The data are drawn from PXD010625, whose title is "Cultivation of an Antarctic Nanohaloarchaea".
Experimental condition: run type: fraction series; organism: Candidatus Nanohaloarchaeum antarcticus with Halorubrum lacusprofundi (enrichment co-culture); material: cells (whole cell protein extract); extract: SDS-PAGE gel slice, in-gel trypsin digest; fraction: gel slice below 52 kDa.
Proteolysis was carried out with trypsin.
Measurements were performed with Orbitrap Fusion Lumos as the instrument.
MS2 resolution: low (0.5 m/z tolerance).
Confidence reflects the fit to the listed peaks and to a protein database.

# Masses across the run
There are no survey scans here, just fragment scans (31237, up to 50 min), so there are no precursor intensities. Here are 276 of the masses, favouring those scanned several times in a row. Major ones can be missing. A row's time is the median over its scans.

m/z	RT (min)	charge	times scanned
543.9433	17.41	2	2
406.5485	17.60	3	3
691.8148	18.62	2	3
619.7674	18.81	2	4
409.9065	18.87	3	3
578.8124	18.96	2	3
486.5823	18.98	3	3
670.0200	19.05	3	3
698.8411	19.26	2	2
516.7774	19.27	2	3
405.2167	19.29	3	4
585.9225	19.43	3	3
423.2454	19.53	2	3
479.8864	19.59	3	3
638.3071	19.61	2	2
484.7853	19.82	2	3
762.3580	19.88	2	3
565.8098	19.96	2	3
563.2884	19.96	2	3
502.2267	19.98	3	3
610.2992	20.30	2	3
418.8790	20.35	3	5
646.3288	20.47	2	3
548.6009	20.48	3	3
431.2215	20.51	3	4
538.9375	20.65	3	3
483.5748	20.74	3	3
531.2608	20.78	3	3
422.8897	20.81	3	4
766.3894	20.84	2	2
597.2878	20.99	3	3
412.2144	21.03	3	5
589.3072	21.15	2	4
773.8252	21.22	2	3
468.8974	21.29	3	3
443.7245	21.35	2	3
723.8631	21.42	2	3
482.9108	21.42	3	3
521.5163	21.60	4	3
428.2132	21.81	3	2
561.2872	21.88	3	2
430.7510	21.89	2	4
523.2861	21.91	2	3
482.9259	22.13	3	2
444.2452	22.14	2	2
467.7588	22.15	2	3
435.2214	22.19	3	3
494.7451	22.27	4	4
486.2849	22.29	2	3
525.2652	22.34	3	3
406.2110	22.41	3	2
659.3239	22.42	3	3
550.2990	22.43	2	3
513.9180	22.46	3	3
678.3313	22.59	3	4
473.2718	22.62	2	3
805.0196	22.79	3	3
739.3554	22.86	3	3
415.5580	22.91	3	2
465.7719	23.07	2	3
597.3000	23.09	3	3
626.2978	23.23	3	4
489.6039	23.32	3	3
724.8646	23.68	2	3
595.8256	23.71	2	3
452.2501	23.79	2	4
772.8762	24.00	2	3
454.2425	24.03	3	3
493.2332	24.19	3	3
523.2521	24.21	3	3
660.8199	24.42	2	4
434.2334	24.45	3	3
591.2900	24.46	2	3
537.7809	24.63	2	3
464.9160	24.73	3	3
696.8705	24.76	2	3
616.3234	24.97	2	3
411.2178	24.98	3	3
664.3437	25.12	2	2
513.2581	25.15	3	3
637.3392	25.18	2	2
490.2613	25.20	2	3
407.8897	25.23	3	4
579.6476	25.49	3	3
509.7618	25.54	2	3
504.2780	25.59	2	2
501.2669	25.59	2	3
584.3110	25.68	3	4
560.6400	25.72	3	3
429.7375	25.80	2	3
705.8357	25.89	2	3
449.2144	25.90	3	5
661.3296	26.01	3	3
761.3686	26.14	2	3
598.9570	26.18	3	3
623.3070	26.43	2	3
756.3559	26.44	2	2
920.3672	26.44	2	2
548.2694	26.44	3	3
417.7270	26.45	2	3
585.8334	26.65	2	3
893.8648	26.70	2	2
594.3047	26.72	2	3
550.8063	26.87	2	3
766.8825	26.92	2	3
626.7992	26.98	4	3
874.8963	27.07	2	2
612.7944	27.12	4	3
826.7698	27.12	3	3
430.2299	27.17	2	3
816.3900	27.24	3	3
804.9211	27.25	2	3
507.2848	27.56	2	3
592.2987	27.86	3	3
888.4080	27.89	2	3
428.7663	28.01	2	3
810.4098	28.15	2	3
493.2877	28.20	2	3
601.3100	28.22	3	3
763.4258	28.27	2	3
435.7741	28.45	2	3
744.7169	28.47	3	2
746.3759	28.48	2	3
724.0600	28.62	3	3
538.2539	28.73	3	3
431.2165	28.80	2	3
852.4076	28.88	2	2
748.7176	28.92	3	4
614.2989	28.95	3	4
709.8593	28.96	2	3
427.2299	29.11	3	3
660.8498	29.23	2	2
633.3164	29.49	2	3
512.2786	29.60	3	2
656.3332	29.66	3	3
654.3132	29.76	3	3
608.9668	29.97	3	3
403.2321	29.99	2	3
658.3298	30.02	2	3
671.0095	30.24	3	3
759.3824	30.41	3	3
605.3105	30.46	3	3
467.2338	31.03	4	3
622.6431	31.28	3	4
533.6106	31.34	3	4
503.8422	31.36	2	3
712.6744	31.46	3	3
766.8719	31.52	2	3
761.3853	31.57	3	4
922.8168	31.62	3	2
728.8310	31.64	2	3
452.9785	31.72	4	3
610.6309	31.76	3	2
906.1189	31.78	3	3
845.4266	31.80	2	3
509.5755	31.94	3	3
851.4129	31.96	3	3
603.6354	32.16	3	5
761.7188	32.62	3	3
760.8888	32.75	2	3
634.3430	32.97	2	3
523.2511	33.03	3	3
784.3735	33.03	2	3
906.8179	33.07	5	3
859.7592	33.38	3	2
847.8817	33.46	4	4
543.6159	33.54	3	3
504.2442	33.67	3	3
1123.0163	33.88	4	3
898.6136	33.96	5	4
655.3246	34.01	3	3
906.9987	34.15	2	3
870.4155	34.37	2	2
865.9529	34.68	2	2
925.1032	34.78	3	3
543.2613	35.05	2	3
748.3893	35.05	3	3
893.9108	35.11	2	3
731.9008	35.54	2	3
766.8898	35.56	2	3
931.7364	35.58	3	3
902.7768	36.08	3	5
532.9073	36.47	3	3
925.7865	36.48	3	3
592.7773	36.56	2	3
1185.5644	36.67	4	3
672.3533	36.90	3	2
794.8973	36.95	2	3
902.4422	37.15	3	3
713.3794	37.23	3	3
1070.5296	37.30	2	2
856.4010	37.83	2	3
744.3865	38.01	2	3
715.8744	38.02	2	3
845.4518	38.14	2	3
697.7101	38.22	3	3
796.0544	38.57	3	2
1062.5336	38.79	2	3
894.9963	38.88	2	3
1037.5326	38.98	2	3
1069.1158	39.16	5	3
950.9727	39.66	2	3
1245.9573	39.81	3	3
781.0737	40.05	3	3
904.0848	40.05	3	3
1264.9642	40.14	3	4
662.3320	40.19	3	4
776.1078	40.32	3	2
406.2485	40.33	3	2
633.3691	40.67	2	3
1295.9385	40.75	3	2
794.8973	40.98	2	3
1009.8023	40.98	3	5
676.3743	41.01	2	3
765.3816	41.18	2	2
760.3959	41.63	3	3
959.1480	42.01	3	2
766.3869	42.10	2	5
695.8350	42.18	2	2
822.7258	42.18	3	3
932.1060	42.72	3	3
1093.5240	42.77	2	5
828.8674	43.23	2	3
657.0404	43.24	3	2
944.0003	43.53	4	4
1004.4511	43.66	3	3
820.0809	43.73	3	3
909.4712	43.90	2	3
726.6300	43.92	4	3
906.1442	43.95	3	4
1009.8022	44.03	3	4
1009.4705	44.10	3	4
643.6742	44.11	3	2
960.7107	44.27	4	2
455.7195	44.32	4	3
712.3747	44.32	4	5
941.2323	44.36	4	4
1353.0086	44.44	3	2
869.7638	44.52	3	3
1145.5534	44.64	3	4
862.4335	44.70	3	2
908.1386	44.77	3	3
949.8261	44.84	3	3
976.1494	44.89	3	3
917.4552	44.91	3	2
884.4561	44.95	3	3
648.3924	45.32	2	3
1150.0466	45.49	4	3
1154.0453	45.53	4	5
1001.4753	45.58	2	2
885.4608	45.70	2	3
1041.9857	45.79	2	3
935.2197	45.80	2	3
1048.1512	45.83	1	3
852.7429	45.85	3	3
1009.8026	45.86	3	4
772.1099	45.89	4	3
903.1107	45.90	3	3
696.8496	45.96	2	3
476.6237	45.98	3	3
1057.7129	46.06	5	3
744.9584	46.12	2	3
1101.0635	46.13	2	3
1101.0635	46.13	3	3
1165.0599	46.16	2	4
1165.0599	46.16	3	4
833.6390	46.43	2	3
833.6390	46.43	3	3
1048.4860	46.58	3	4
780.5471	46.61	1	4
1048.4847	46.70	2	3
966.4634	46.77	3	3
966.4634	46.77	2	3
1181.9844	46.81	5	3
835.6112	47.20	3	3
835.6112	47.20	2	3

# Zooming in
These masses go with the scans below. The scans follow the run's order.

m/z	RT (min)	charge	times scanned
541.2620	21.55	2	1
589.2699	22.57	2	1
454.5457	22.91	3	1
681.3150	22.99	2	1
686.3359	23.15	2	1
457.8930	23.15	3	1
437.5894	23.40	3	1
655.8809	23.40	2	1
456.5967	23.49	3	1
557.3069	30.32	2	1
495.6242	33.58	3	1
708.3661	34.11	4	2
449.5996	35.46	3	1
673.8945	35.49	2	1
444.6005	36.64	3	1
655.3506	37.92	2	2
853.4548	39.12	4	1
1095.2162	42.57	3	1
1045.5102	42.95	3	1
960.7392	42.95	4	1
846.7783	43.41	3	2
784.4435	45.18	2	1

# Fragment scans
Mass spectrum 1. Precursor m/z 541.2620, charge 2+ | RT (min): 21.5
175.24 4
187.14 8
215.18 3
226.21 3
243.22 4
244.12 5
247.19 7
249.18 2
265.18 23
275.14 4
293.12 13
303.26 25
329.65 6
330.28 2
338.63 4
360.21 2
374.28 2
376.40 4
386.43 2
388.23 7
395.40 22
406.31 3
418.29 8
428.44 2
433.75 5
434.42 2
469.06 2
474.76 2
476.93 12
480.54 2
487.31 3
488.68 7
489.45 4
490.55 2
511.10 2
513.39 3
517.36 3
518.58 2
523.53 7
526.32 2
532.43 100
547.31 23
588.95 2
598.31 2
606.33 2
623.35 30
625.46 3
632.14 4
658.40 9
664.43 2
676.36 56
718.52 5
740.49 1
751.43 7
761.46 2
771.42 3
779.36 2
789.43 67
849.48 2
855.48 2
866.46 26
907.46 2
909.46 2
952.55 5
Best hit: EYLEEDKR
Certainty: 99%
Ions assigned:
175.24 y1
265.18 a2
275.14 b2-H2O
293.12 b2
303.26 y2
388.23 b3-H2O
395.40 y6^2
406.31 b3
418.29 y3
476.93 y7^2
517.36 b4-H2O
532.43 precursor-H2O^2
547.31 y4
658.40 y5-H2O
676.36 y5
771.42 y6-H2O
779.36 b6
789.43 y6
907.46 b7
952.55 y7

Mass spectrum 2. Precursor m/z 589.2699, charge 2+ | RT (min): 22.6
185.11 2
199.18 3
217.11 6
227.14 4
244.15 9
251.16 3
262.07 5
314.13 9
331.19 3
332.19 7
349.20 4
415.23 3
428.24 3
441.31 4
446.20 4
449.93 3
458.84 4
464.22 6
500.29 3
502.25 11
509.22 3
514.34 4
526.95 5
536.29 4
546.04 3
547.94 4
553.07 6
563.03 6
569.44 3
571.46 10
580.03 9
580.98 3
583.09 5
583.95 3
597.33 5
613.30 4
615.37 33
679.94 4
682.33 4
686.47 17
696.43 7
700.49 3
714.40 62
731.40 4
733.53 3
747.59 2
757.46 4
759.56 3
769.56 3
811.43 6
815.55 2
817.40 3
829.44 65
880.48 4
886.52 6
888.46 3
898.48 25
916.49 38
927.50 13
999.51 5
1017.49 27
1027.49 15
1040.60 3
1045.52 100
Best hit: ERSELVDSEN
Certainty: 99%
Ions assigned:
244.15 y2-H2O
262.07 y2
331.19 y3-H2O
332.19 y3-NH3
349.20 y3
446.20 y4-H2O
464.22 y4
502.25 b4
580.03 precursor-H2O^2
597.33 b5-H2O
615.37 b5
686.47 a6
696.43 b6-H2O
714.40 b6
811.43 b7-H2O
829.44 b7
888.46 a8
898.48 b8-H2O
916.49 b8
1017.49 a9
1027.49 b9-H2O
1045.52 b9

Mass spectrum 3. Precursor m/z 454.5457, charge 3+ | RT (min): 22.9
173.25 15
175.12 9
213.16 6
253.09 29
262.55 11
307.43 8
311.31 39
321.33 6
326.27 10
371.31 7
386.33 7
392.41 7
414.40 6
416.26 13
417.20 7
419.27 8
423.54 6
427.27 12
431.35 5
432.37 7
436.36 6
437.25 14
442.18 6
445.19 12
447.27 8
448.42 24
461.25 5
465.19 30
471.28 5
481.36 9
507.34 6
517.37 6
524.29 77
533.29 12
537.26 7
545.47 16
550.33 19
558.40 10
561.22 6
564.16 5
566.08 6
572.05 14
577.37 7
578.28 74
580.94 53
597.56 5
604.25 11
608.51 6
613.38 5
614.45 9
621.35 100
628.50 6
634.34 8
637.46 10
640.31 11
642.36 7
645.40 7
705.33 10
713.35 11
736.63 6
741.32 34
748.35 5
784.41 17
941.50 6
Best hit: HDPDIYPPHDR
Certainty: 99%
Ions assigned:
175.12 y1
253.09 b2
262.55 y6^3 or y4^2
311.31 y5^2
371.31 b6^2
427.27 y3
437.25 a4
447.27 b4-H2O
465.19 b4
524.29 y4
578.28 b5
621.35 y5
741.32 b6
784.41 y6

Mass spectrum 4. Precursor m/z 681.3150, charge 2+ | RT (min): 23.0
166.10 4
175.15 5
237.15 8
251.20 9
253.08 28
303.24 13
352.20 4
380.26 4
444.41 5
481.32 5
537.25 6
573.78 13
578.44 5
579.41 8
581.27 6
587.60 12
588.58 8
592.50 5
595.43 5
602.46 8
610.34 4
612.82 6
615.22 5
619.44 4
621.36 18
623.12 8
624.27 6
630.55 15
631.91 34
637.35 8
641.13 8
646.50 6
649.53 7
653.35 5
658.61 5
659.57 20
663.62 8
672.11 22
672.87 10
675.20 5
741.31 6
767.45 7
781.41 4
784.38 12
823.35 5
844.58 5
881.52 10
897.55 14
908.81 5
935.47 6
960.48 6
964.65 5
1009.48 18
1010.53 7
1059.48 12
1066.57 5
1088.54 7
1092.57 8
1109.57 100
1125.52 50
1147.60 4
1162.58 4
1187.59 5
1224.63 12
The same neutral mass as scan 3, at another charge and at about the same time. The peaks in common include scan 3's b2, b5, b6, y1, y5 and y6.
Best hit: HDPDIYPPHDR
Certainty: 99%
Ions assigned:
175.15 y1
253.08 b2
578.44 b5
612.82 y10^2
621.36 y5
672.11 precursor-H2O^2
741.31 b6
767.45 y6-NH3
784.38 y6
897.55 y7
935.47 b8
1092.57 y9-NH3
1109.57 y9
1187.59 b10
1224.63 y10

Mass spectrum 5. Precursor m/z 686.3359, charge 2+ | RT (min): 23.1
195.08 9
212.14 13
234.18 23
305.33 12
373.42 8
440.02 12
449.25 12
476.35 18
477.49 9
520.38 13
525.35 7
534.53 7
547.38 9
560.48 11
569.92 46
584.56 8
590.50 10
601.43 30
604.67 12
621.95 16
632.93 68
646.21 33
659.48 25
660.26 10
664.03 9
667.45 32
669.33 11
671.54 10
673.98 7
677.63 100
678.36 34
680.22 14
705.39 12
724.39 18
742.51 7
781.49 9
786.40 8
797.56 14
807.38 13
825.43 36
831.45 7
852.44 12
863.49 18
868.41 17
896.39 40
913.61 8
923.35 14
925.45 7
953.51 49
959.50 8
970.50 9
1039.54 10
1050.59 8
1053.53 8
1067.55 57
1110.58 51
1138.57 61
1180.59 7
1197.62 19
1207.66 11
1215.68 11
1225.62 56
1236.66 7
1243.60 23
Best hit: RYEAFGTAGNASK
Certainty: 99%
Ions assigned:
234.18 y2
305.33 y3
449.25 b3
476.35 y5
520.38 b4
525.35 b10-H2O^2
534.53 b10^2
547.38 y6
569.92 b11^2
667.45 b5
677.63 precursor-H2O^2
705.39 y8
724.39 b6
807.38 b7-H2O
825.43 b7
852.44 y9
896.39 b8
925.45 a9
953.51 b9
1039.54 a10
1050.59 b10-NH3
1067.55 b10
1138.57 b11
1197.62 y12-H2O or a12
1207.66 b12-H2O
1215.68 y12
1225.62 b12

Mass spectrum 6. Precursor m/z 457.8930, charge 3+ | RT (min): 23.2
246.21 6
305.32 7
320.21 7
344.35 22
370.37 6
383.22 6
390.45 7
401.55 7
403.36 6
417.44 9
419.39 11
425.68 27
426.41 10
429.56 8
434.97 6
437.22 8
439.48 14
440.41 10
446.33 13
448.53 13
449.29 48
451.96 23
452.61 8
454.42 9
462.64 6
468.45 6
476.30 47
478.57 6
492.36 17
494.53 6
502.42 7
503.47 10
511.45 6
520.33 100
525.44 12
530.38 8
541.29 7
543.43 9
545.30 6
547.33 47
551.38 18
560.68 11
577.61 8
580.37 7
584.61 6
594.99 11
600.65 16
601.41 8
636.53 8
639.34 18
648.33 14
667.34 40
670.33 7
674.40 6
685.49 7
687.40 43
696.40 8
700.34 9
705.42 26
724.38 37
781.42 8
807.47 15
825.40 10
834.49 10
Same neutral mass as scan 5, at another charge and at about the same time. Shared peaks include scan 5's b4, b5, b6, b7, y3, y5, y6 and y8.
Best hit: RYEAFGTAGNASK
Certainty: 99%
Ions assigned:
305.32 y3
320.21 b2
344.35 y8-H2O^2
419.39 y4
449.29 b3
451.96 precursor-H2O^3
476.30 y5
520.33 b4
525.44 b10-H2O^2
547.33 y6
639.34 a5
648.33 y7
667.34 b5
705.42 y8
724.38 b6
807.47 b7-H2O
825.40 b7
834.49 y9-H2O

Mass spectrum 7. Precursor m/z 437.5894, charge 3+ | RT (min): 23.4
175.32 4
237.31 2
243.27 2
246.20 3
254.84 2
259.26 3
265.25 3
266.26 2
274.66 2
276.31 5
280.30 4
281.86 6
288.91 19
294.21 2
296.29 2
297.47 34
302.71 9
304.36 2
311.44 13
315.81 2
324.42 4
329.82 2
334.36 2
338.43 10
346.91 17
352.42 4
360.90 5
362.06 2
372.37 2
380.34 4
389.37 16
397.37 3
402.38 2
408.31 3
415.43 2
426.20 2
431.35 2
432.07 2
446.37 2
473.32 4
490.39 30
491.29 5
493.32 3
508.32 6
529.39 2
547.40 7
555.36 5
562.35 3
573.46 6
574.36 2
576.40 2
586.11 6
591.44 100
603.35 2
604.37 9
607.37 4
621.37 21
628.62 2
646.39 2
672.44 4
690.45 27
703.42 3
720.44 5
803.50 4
Best hit: KHNQLVTTITR
Certainty: 99%
Ions assigned:
276.31 y2
311.44 b5^2
360.90 b6^2
380.34 b3
389.37 y3
473.32 y4-NH3
490.39 y4
508.32 b4
591.44 y5
603.35 b5-H2O
604.37 b5-NH3
621.37 b5
690.45 y6
720.44 b6

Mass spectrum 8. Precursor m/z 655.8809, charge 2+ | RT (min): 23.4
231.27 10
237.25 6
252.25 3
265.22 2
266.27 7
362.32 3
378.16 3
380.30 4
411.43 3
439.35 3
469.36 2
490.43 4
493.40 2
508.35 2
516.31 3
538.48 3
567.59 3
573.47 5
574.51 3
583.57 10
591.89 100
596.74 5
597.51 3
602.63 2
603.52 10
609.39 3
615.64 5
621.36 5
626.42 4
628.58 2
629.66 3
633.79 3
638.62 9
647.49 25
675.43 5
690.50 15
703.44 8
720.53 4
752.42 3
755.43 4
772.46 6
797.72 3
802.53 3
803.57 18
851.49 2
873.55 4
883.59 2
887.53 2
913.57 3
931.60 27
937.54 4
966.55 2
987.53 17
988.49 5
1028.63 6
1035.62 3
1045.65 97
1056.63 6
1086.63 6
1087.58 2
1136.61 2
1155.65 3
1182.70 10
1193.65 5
Same neutral mass as scan 7, in a different charge state and at about the same time. The peaks in common include scan 7's b3, b4, b5, b6 and y6.
Best hit: KHNQLVTTITR
Certainty: 99%
Ions assigned:
266.27 b2
362.32 b3-H2O
380.30 b3
508.35 b4
573.47 y5-H2O
591.89 y10^2
603.52 b5-H2O
621.36 b5
690.50 y6
703.44 b6-NH3
720.53 b6
803.57 y7
913.57 y8-H2O
931.60 y8
1028.63 y9-NH3
1035.62 b9
1045.65 y9
1136.61 b10
1182.70 y10

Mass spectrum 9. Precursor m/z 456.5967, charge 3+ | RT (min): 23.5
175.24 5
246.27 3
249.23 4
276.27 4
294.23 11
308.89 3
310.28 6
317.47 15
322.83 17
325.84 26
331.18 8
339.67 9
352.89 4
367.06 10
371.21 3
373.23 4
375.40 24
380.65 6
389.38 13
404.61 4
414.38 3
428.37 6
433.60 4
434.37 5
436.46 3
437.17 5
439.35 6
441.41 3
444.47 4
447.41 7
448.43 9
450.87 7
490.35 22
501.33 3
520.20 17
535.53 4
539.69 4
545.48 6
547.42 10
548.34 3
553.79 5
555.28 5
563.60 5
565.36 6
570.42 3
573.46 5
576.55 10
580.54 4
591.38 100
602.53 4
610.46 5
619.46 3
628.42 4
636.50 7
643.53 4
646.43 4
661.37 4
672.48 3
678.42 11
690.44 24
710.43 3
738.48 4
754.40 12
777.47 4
Best hit: [Carbamidomethyl]-KHNQLVTTITR
Certainty: 40%
Alternatives: KH[Carbamidomethyl]NQLVTTITR [30%]; anything else [30%]
Ions assigned (first sequence):
175.24 y1
276.27 y2
339.67 b5^2
389.38 y3 or b6^2
437.17 b3
490.35 y4
565.36 b4
591.38 y5
678.42 b5
690.44 y6
777.47 b6

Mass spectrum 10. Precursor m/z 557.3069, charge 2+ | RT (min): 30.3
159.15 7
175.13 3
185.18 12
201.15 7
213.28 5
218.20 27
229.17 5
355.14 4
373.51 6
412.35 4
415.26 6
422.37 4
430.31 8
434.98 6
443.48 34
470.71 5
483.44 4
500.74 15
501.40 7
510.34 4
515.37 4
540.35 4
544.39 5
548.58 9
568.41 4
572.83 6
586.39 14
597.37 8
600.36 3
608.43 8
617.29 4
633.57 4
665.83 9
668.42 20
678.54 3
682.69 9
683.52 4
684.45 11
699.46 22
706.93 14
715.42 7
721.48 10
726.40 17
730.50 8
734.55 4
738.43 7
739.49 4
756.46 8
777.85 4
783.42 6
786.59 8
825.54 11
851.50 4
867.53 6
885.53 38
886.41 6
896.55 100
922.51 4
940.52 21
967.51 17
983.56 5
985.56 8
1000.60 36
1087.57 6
Best hit: LDWLRPDAK
Certainty: 99%
Ions assigned:
159.15 Imm-W
218.20 y2
229.17 b2
412.35 y4-H2O
415.26 b3
430.31 y4
443.48 y7^2
500.74 y8^2
510.34 b4-H2O
548.58 precursor-H2O^2
568.41 y5-H2O
586.39 y5
684.45 b5
699.46 y6
867.53 y7-H2O
885.53 y7
886.41 y7+i
896.55 b7
967.51 b8
983.56 y8-NH3
1000.60 y8

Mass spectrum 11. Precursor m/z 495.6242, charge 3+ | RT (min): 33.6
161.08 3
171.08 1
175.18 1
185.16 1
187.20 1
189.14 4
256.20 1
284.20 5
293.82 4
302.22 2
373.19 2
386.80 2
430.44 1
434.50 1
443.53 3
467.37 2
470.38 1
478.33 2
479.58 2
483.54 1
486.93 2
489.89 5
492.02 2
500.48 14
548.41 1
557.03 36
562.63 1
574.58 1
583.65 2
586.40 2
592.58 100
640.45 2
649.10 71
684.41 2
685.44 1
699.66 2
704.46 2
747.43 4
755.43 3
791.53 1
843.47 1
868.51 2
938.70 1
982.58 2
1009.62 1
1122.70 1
Best hit: STIALNIADRLAAR
Certainty: 99%
Ions assigned:
161.08 a2
189.14 b2
284.20 b3-H2O
293.82 y5^2
443.53 y8^2
489.89 precursor-H2O^3
500.48 y9^2
557.03 y10^2
586.40 y5
592.58 y11^2
649.10 y12^2
684.41 y6-NH3
685.44 y6-NH3+i
755.43 y7-NH3
868.51 y8-NH3
982.58 y9-NH3

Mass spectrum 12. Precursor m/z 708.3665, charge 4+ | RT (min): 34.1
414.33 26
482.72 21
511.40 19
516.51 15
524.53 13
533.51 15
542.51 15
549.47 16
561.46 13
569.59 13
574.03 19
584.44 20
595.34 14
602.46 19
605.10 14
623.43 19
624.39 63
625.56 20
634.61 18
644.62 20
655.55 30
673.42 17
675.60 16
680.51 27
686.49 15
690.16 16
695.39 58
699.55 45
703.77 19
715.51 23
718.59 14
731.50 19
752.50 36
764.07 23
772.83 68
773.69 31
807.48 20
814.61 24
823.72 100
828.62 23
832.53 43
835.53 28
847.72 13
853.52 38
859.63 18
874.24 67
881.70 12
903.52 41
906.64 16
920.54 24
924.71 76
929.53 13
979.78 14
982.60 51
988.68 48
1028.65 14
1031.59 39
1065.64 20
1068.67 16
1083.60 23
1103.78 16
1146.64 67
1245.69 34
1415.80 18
Best hit: KGIDPIAGTETTTEGLVDQATEIRDAK via the M+1 peak
Certainty: 99%
Ions assigned:
414.33 b4
511.40 b5
516.51 y9^2
542.51 b11^2
574.03 y10^2
584.44 y5-H2O
602.46 y5
623.43 y11^2
624.39 b6
625.56 b6+i
634.61 b13-H2O^2
695.39 b7
703.77 precursor-H2O^4
731.50 y6
752.50 b8
764.07 y14-H2O^2
772.83 y14^2
823.72 y15^2
832.53 y7
835.53 b9-H2O
853.52 b9
874.24 y16^2
903.52 y8
924.71 y17^2
982.60 b10
1031.59 y9
1065.64 b11-H2O
1083.60 b11
1103.78 y21^2
1146.64 y10
1245.69 y11
1415.80 y13

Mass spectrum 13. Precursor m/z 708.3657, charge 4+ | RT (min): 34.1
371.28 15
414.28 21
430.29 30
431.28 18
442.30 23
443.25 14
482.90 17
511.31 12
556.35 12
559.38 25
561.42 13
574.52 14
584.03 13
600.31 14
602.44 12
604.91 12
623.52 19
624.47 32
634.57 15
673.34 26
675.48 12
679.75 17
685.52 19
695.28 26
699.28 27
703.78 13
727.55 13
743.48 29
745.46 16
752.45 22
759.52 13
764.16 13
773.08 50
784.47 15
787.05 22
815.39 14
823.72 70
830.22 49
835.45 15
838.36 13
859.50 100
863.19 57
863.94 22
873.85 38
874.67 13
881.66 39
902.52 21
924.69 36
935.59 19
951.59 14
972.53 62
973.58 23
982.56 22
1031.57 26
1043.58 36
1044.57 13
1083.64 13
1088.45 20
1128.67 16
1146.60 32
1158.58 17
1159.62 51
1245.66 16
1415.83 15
Best hit: KGIDPIAGTETTTEGLVDQATEIRDAK via the M+1 peak
Certainty: 99%
Ions assigned:
414.28 b4
511.31 b5
602.44 y5
623.52 y11^2
624.47 b6
634.57 b13-H2O^2
695.28 b7
703.78 precursor-H2O^4
727.55 b15-H2O^2
752.45 b8
773.08 y14^2
823.72 y15^2
835.45 b9-H2O
873.85 y16^2
924.69 y17^2
982.56 b10
1031.57 y9
1083.64 b11
1146.60 y10
1245.66 y11
1415.83 y13

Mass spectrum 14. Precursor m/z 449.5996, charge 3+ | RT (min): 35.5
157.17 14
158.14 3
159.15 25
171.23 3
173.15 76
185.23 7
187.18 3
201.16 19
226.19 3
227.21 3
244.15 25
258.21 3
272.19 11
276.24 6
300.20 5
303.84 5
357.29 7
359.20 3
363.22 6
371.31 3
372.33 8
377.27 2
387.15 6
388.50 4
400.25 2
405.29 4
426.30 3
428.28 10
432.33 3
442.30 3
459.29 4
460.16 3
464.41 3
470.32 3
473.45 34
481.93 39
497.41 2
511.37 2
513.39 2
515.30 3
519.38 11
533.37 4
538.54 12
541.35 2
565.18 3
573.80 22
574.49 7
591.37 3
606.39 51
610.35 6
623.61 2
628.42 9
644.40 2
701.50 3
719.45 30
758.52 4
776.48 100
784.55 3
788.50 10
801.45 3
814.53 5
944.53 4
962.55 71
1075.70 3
Best hit: TVALWGLSFKPK
Certainty: 99%
Ions assigned:
159.15 Imm-W
173.15 a2
201.16 b2
226.19 y2-H2O
244.15 y2
272.19 b3
357.29 a4
371.31 b7^2
372.33 y3
481.93 y8^2
519.38 y4
538.54 y9^2
573.80 y10^2
606.39 y5
610.35 b6-H2O
623.61 y11^2
628.42 b6
701.50 y6-H2O
719.45 y6
758.52 y7-H2O
776.48 y7
944.53 y8-H2O
962.55 y8
1075.70 y9

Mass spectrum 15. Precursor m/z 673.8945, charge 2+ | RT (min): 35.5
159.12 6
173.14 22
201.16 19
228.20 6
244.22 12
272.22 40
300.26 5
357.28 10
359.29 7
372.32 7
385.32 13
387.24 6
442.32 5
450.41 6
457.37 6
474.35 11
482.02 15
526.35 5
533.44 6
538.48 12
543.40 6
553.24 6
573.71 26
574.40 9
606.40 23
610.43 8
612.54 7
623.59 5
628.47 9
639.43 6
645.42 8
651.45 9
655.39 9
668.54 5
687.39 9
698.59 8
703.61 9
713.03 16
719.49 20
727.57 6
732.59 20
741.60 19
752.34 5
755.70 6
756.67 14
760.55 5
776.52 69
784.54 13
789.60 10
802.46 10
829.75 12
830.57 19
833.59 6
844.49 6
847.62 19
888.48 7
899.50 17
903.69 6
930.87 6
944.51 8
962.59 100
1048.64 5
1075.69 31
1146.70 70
Same neutral mass as scan 14, at another charge and at about the same time. The peaks in common include scan 14's y5, y6, y7, y8, y8^2, y9, y9^2 and y11^2.
Best hit: TVALWGLSFKPK
Certainty: 99%
Ions assigned:
159.12 Imm-W
173.14 a2
201.16 b2
244.22 y2 or a3
272.22 b3
357.28 a4
372.32 y3
385.32 b4
482.02 y8^2
538.48 y9^2
543.40 a5
553.24 b5-H2O
606.40 y5
610.43 b6-H2O
623.59 y11^2
628.47 b6
719.49 y6
741.60 b7
776.52 y7
944.51 y8-H2O
962.59 y8
1075.69 y9
1146.70 y10

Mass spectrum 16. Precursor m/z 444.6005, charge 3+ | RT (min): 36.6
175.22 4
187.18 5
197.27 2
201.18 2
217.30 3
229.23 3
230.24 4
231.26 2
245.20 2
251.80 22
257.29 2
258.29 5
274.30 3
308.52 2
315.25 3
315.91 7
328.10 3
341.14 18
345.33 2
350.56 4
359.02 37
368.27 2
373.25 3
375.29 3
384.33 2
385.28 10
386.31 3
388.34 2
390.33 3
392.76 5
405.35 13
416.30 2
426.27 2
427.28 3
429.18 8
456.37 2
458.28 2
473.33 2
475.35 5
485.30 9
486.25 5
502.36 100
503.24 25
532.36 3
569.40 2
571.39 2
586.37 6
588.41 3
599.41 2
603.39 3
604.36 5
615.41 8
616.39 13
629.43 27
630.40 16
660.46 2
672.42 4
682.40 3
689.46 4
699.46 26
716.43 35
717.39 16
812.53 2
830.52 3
Best hit: KFNILTLPMVR
Certainty: 99%
Ions assigned:
175.22 y1
251.80 y4^2
274.30 y2
359.02 y6^2
373.25 b3-NH3
390.33 b3
405.35 y3
485.30 b4-H2O or y4-NH3
502.36 y4
615.41 y5
616.39 b5
699.46 b6-H2O or y6-NH3
716.43 y6
830.52 b7

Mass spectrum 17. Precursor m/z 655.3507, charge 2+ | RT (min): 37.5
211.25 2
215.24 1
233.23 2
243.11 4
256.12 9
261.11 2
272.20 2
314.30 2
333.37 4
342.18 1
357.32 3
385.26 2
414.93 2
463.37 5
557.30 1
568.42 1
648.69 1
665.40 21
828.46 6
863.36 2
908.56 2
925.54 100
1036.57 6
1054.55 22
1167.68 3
Best hit: AAIEPYPFFVR
Certainty: 99%
Ions assigned:
256.12 b3
333.37 y5^2
357.32 a4
385.26 b4
414.93 y6^2
463.37 y7^2
568.42 y4
665.40 y5
828.46 y6
925.54 y7
1054.55 y8
1167.68 y9

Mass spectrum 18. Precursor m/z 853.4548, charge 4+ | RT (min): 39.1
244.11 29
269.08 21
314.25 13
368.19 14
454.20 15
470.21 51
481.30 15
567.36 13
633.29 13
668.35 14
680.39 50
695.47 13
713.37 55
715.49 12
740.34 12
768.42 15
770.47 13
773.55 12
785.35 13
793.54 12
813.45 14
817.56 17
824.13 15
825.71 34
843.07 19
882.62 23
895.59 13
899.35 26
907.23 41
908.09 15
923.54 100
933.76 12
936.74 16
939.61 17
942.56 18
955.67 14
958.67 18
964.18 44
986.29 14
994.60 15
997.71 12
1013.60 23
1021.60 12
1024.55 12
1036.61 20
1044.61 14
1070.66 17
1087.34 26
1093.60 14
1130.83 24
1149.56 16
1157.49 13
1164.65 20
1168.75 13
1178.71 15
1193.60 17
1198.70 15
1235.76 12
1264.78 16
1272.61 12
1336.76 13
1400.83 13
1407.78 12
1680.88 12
Best hit: not identified

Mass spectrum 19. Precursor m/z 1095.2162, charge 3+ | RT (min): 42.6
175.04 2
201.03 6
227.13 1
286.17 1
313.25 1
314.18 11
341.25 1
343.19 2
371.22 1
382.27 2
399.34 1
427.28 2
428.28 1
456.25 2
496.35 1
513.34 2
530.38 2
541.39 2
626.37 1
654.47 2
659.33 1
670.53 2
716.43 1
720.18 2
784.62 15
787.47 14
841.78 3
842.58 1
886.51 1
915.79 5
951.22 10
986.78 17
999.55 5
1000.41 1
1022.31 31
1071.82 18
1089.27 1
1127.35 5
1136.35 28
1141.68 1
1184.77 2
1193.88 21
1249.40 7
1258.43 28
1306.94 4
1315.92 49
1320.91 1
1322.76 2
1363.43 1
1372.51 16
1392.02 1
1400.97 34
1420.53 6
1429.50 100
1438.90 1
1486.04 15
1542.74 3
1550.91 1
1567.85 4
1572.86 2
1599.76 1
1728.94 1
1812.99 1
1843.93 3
Best hit: AELLGGLDEDEVAAAFDEVALRPDAGELIER
Certainty: 99%
Ions assigned:
201.03 b2
314.18 b3
427.28 b4
456.25 a5
530.38 y4
716.43 y6
720.18 y13^2
784.62 y14^2
787.47 y7
841.78 y15^2
951.22 y17^2
986.78 y18^2
999.55 y9
1000.41 y9+i
1022.31 y19^2
1071.82 y20^2 or y30^3
1136.35 y21^2
1184.77 y22-H2O^2
1193.88 y22^2
1258.43 y23^2
1315.92 y24^2
1372.51 y25^2
1400.97 y26^2
1429.50 y27^2
1486.04 y28^2
1542.74 y29^2
1567.85 y14

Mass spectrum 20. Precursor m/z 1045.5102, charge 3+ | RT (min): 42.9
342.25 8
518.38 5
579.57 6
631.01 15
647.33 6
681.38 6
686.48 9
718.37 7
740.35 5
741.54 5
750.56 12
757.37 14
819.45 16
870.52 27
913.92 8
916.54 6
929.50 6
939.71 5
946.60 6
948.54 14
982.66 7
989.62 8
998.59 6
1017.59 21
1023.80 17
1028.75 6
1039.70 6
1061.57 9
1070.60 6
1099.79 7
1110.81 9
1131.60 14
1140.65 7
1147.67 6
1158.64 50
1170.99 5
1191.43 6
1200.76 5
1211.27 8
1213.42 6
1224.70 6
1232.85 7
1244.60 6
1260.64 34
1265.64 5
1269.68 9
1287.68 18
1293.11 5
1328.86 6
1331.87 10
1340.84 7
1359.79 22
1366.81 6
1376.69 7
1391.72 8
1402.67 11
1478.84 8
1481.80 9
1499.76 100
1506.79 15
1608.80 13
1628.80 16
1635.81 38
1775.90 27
Best hit: SREEIAALFNEVFEPDEPLETAEELTR
Certainty: 99%
Ions assigned:
518.38 y4
631.01 b11^2
647.33 y5
686.48 b6
718.37 y6
740.35 b7-NH3
741.54 y13-H2O^2
750.56 y13^2
757.37 b7
819.45 y7
870.52 b8
948.54 y8
1017.59 b9
1039.70 precursor-H2O^3
1061.57 y9
1131.60 b10
1140.65 y10-H2O
1158.64 y10
1244.60 b22^2
1260.64 b11 or y22^2
1269.68 y11-H2O
1287.68 y11
1359.79 b12
1402.67 y12
1478.84 a13
1499.76 y13
1506.79 b13
1628.80 y14
1635.81 b14
1775.90 y15

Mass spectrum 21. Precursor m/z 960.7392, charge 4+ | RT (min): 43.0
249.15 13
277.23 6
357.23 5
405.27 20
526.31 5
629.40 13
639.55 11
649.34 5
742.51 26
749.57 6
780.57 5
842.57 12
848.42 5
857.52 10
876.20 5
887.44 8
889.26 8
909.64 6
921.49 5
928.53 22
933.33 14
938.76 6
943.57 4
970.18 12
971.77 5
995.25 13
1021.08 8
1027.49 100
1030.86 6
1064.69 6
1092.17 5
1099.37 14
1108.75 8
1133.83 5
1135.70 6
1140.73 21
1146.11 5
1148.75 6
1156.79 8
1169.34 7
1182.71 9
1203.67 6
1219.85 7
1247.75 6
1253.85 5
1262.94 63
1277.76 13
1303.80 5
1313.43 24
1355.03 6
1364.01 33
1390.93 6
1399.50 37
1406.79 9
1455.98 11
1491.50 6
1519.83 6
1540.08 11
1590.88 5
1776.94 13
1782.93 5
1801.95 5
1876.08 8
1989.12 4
Best hit: YIQIDEPALATTPDDHAIVGEALEHIVADIPEEVR
Certainty: 99%
Ions assigned:
249.15 a2
277.23 b2
405.27 b3
629.40 y5
639.55 y11^2
742.51 y6
842.57 y23^3 or b7-NH3
857.52 y7
889.26 y16^2
909.64 y25^3
928.53 y8
933.33 y26^3
1027.49 y9
1030.86 y19^2
1099.37 y20^2
1140.73 y10
1146.11 y32^3
1156.79 y21^2
1182.71 y33-H2O^3
1253.85 y23-H2O^2
1262.94 y23^2
1277.76 y11
1313.43 y24^2
1364.01 y25^2
1399.50 y26^2
1406.79 y12
1455.98 y27^2
1491.50 y28^2
1519.83 y13
1540.08 y29^2
1590.88 y14
1776.94 y16
1876.08 y17
1989.12 y18

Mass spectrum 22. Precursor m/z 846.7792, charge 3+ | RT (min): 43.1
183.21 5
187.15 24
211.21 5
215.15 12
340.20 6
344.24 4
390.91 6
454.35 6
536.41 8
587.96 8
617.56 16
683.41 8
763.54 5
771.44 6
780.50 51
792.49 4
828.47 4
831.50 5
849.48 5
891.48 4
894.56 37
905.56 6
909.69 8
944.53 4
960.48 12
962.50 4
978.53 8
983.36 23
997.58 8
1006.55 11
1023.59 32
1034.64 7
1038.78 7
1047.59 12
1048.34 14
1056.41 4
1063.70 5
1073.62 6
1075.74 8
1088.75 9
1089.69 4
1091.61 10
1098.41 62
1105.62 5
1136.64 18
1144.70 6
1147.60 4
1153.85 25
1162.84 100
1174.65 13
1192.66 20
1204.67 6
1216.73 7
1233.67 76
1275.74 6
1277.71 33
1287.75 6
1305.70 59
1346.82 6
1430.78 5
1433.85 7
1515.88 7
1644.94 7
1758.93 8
Best hit: TLETEFERVSLPLENPFTIFR
Certainty: 99%
Ions assigned:
187.15 a2
215.15 b2
344.24 b3
390.91 y6^2
536.41 y4
587.96 b10-H2O^2
617.56 y10^2
683.41 y5
763.54 y6-NH3
780.50 y6
894.56 y7
909.69 y15^2
978.53 a8
983.36 y16^2
1006.55 b8
1023.59 y8
1038.78 y17-H2O^2
1047.59 y17^2
1098.41 y18^2
1105.62 b9
1136.64 y9
1153.85 y19-H2O^2
1162.84 y19^2
1174.65 b10-H2O
1192.66 b10
1216.73 y10-NH3
1233.67 y10
1287.75 b11-H2O
1305.70 b11
1346.82 y11
1433.85 y12
1515.88 b13
1644.94 b14
1758.93 b15

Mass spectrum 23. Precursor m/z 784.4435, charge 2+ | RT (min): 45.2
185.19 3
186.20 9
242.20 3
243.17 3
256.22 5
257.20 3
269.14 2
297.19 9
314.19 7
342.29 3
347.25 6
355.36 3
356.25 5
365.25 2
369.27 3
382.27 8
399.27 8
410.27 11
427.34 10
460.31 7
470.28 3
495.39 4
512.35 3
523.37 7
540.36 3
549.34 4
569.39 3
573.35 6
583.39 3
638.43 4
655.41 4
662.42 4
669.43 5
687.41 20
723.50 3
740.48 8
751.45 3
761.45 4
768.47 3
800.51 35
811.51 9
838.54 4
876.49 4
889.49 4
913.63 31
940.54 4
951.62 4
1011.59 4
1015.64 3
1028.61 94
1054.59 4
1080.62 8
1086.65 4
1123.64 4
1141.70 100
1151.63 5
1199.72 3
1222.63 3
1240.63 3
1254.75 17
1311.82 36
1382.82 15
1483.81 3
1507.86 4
Best hit: ANAGIIDIINLLRDG
Certainty: 99%
Ions assigned:
186.20 b2
257.20 b3
297.19 b4-NH3
314.19 b4
347.25 y3
399.27 a5
410.27 b5-NH3
427.34 b5
460.31 y4
512.35 a6
523.37 b6-NH3
540.36 b6
573.35 y5
638.43 b7-NH3
655.41 b7
669.43 y6-H2O
687.41 y6
751.45 b8-NH3
768.47 b8
800.51 y7
913.63 y8
1011.59 y9-NH3
1028.61 y9
1123.64 y10-H2O
1141.70 y10
1254.75 y11
1311.82 y12
1382.82 y13

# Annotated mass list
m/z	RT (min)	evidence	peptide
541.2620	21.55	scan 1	EYLEEDKR
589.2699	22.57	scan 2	ERSELVDSEN
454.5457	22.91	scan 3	HDPDIYPPHDR
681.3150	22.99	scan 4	HDPDIYPPHDR
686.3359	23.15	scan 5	RYEAFGTAGNASK
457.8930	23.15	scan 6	RYEAFGTAGNASK
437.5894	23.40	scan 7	KHNQLVTTITR
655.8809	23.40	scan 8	KHNQLVTTITR
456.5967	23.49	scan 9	[Carbamidomethyl]-KHNQLVTTITR (only a guess)
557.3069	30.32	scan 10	LDWLRPDAK
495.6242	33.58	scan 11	STIALNIADRLAAR
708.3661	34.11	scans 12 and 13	KGIDPIAGTETTTEGLVDQATEIRDAK via the M+1 peak
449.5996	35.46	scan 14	TVALWGLSFKPK
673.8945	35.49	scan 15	TVALWGLSFKPK
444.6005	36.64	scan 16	KFNILTLPMVR
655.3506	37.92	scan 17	AAIEPYPFFVR
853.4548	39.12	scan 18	unknown
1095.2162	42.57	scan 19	AELLGGLDEDEVAAAFDEVALRPDAGELIER
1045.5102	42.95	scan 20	SREEIAALFNEVFEPDEPLETAEELTR
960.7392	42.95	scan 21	YIQIDEPALATTPDDHAIVGEALEHIVADIPEEVR
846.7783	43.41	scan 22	TLETEFERVSLPLENPFTIFR
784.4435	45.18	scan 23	ANAGIIDIINLLRDG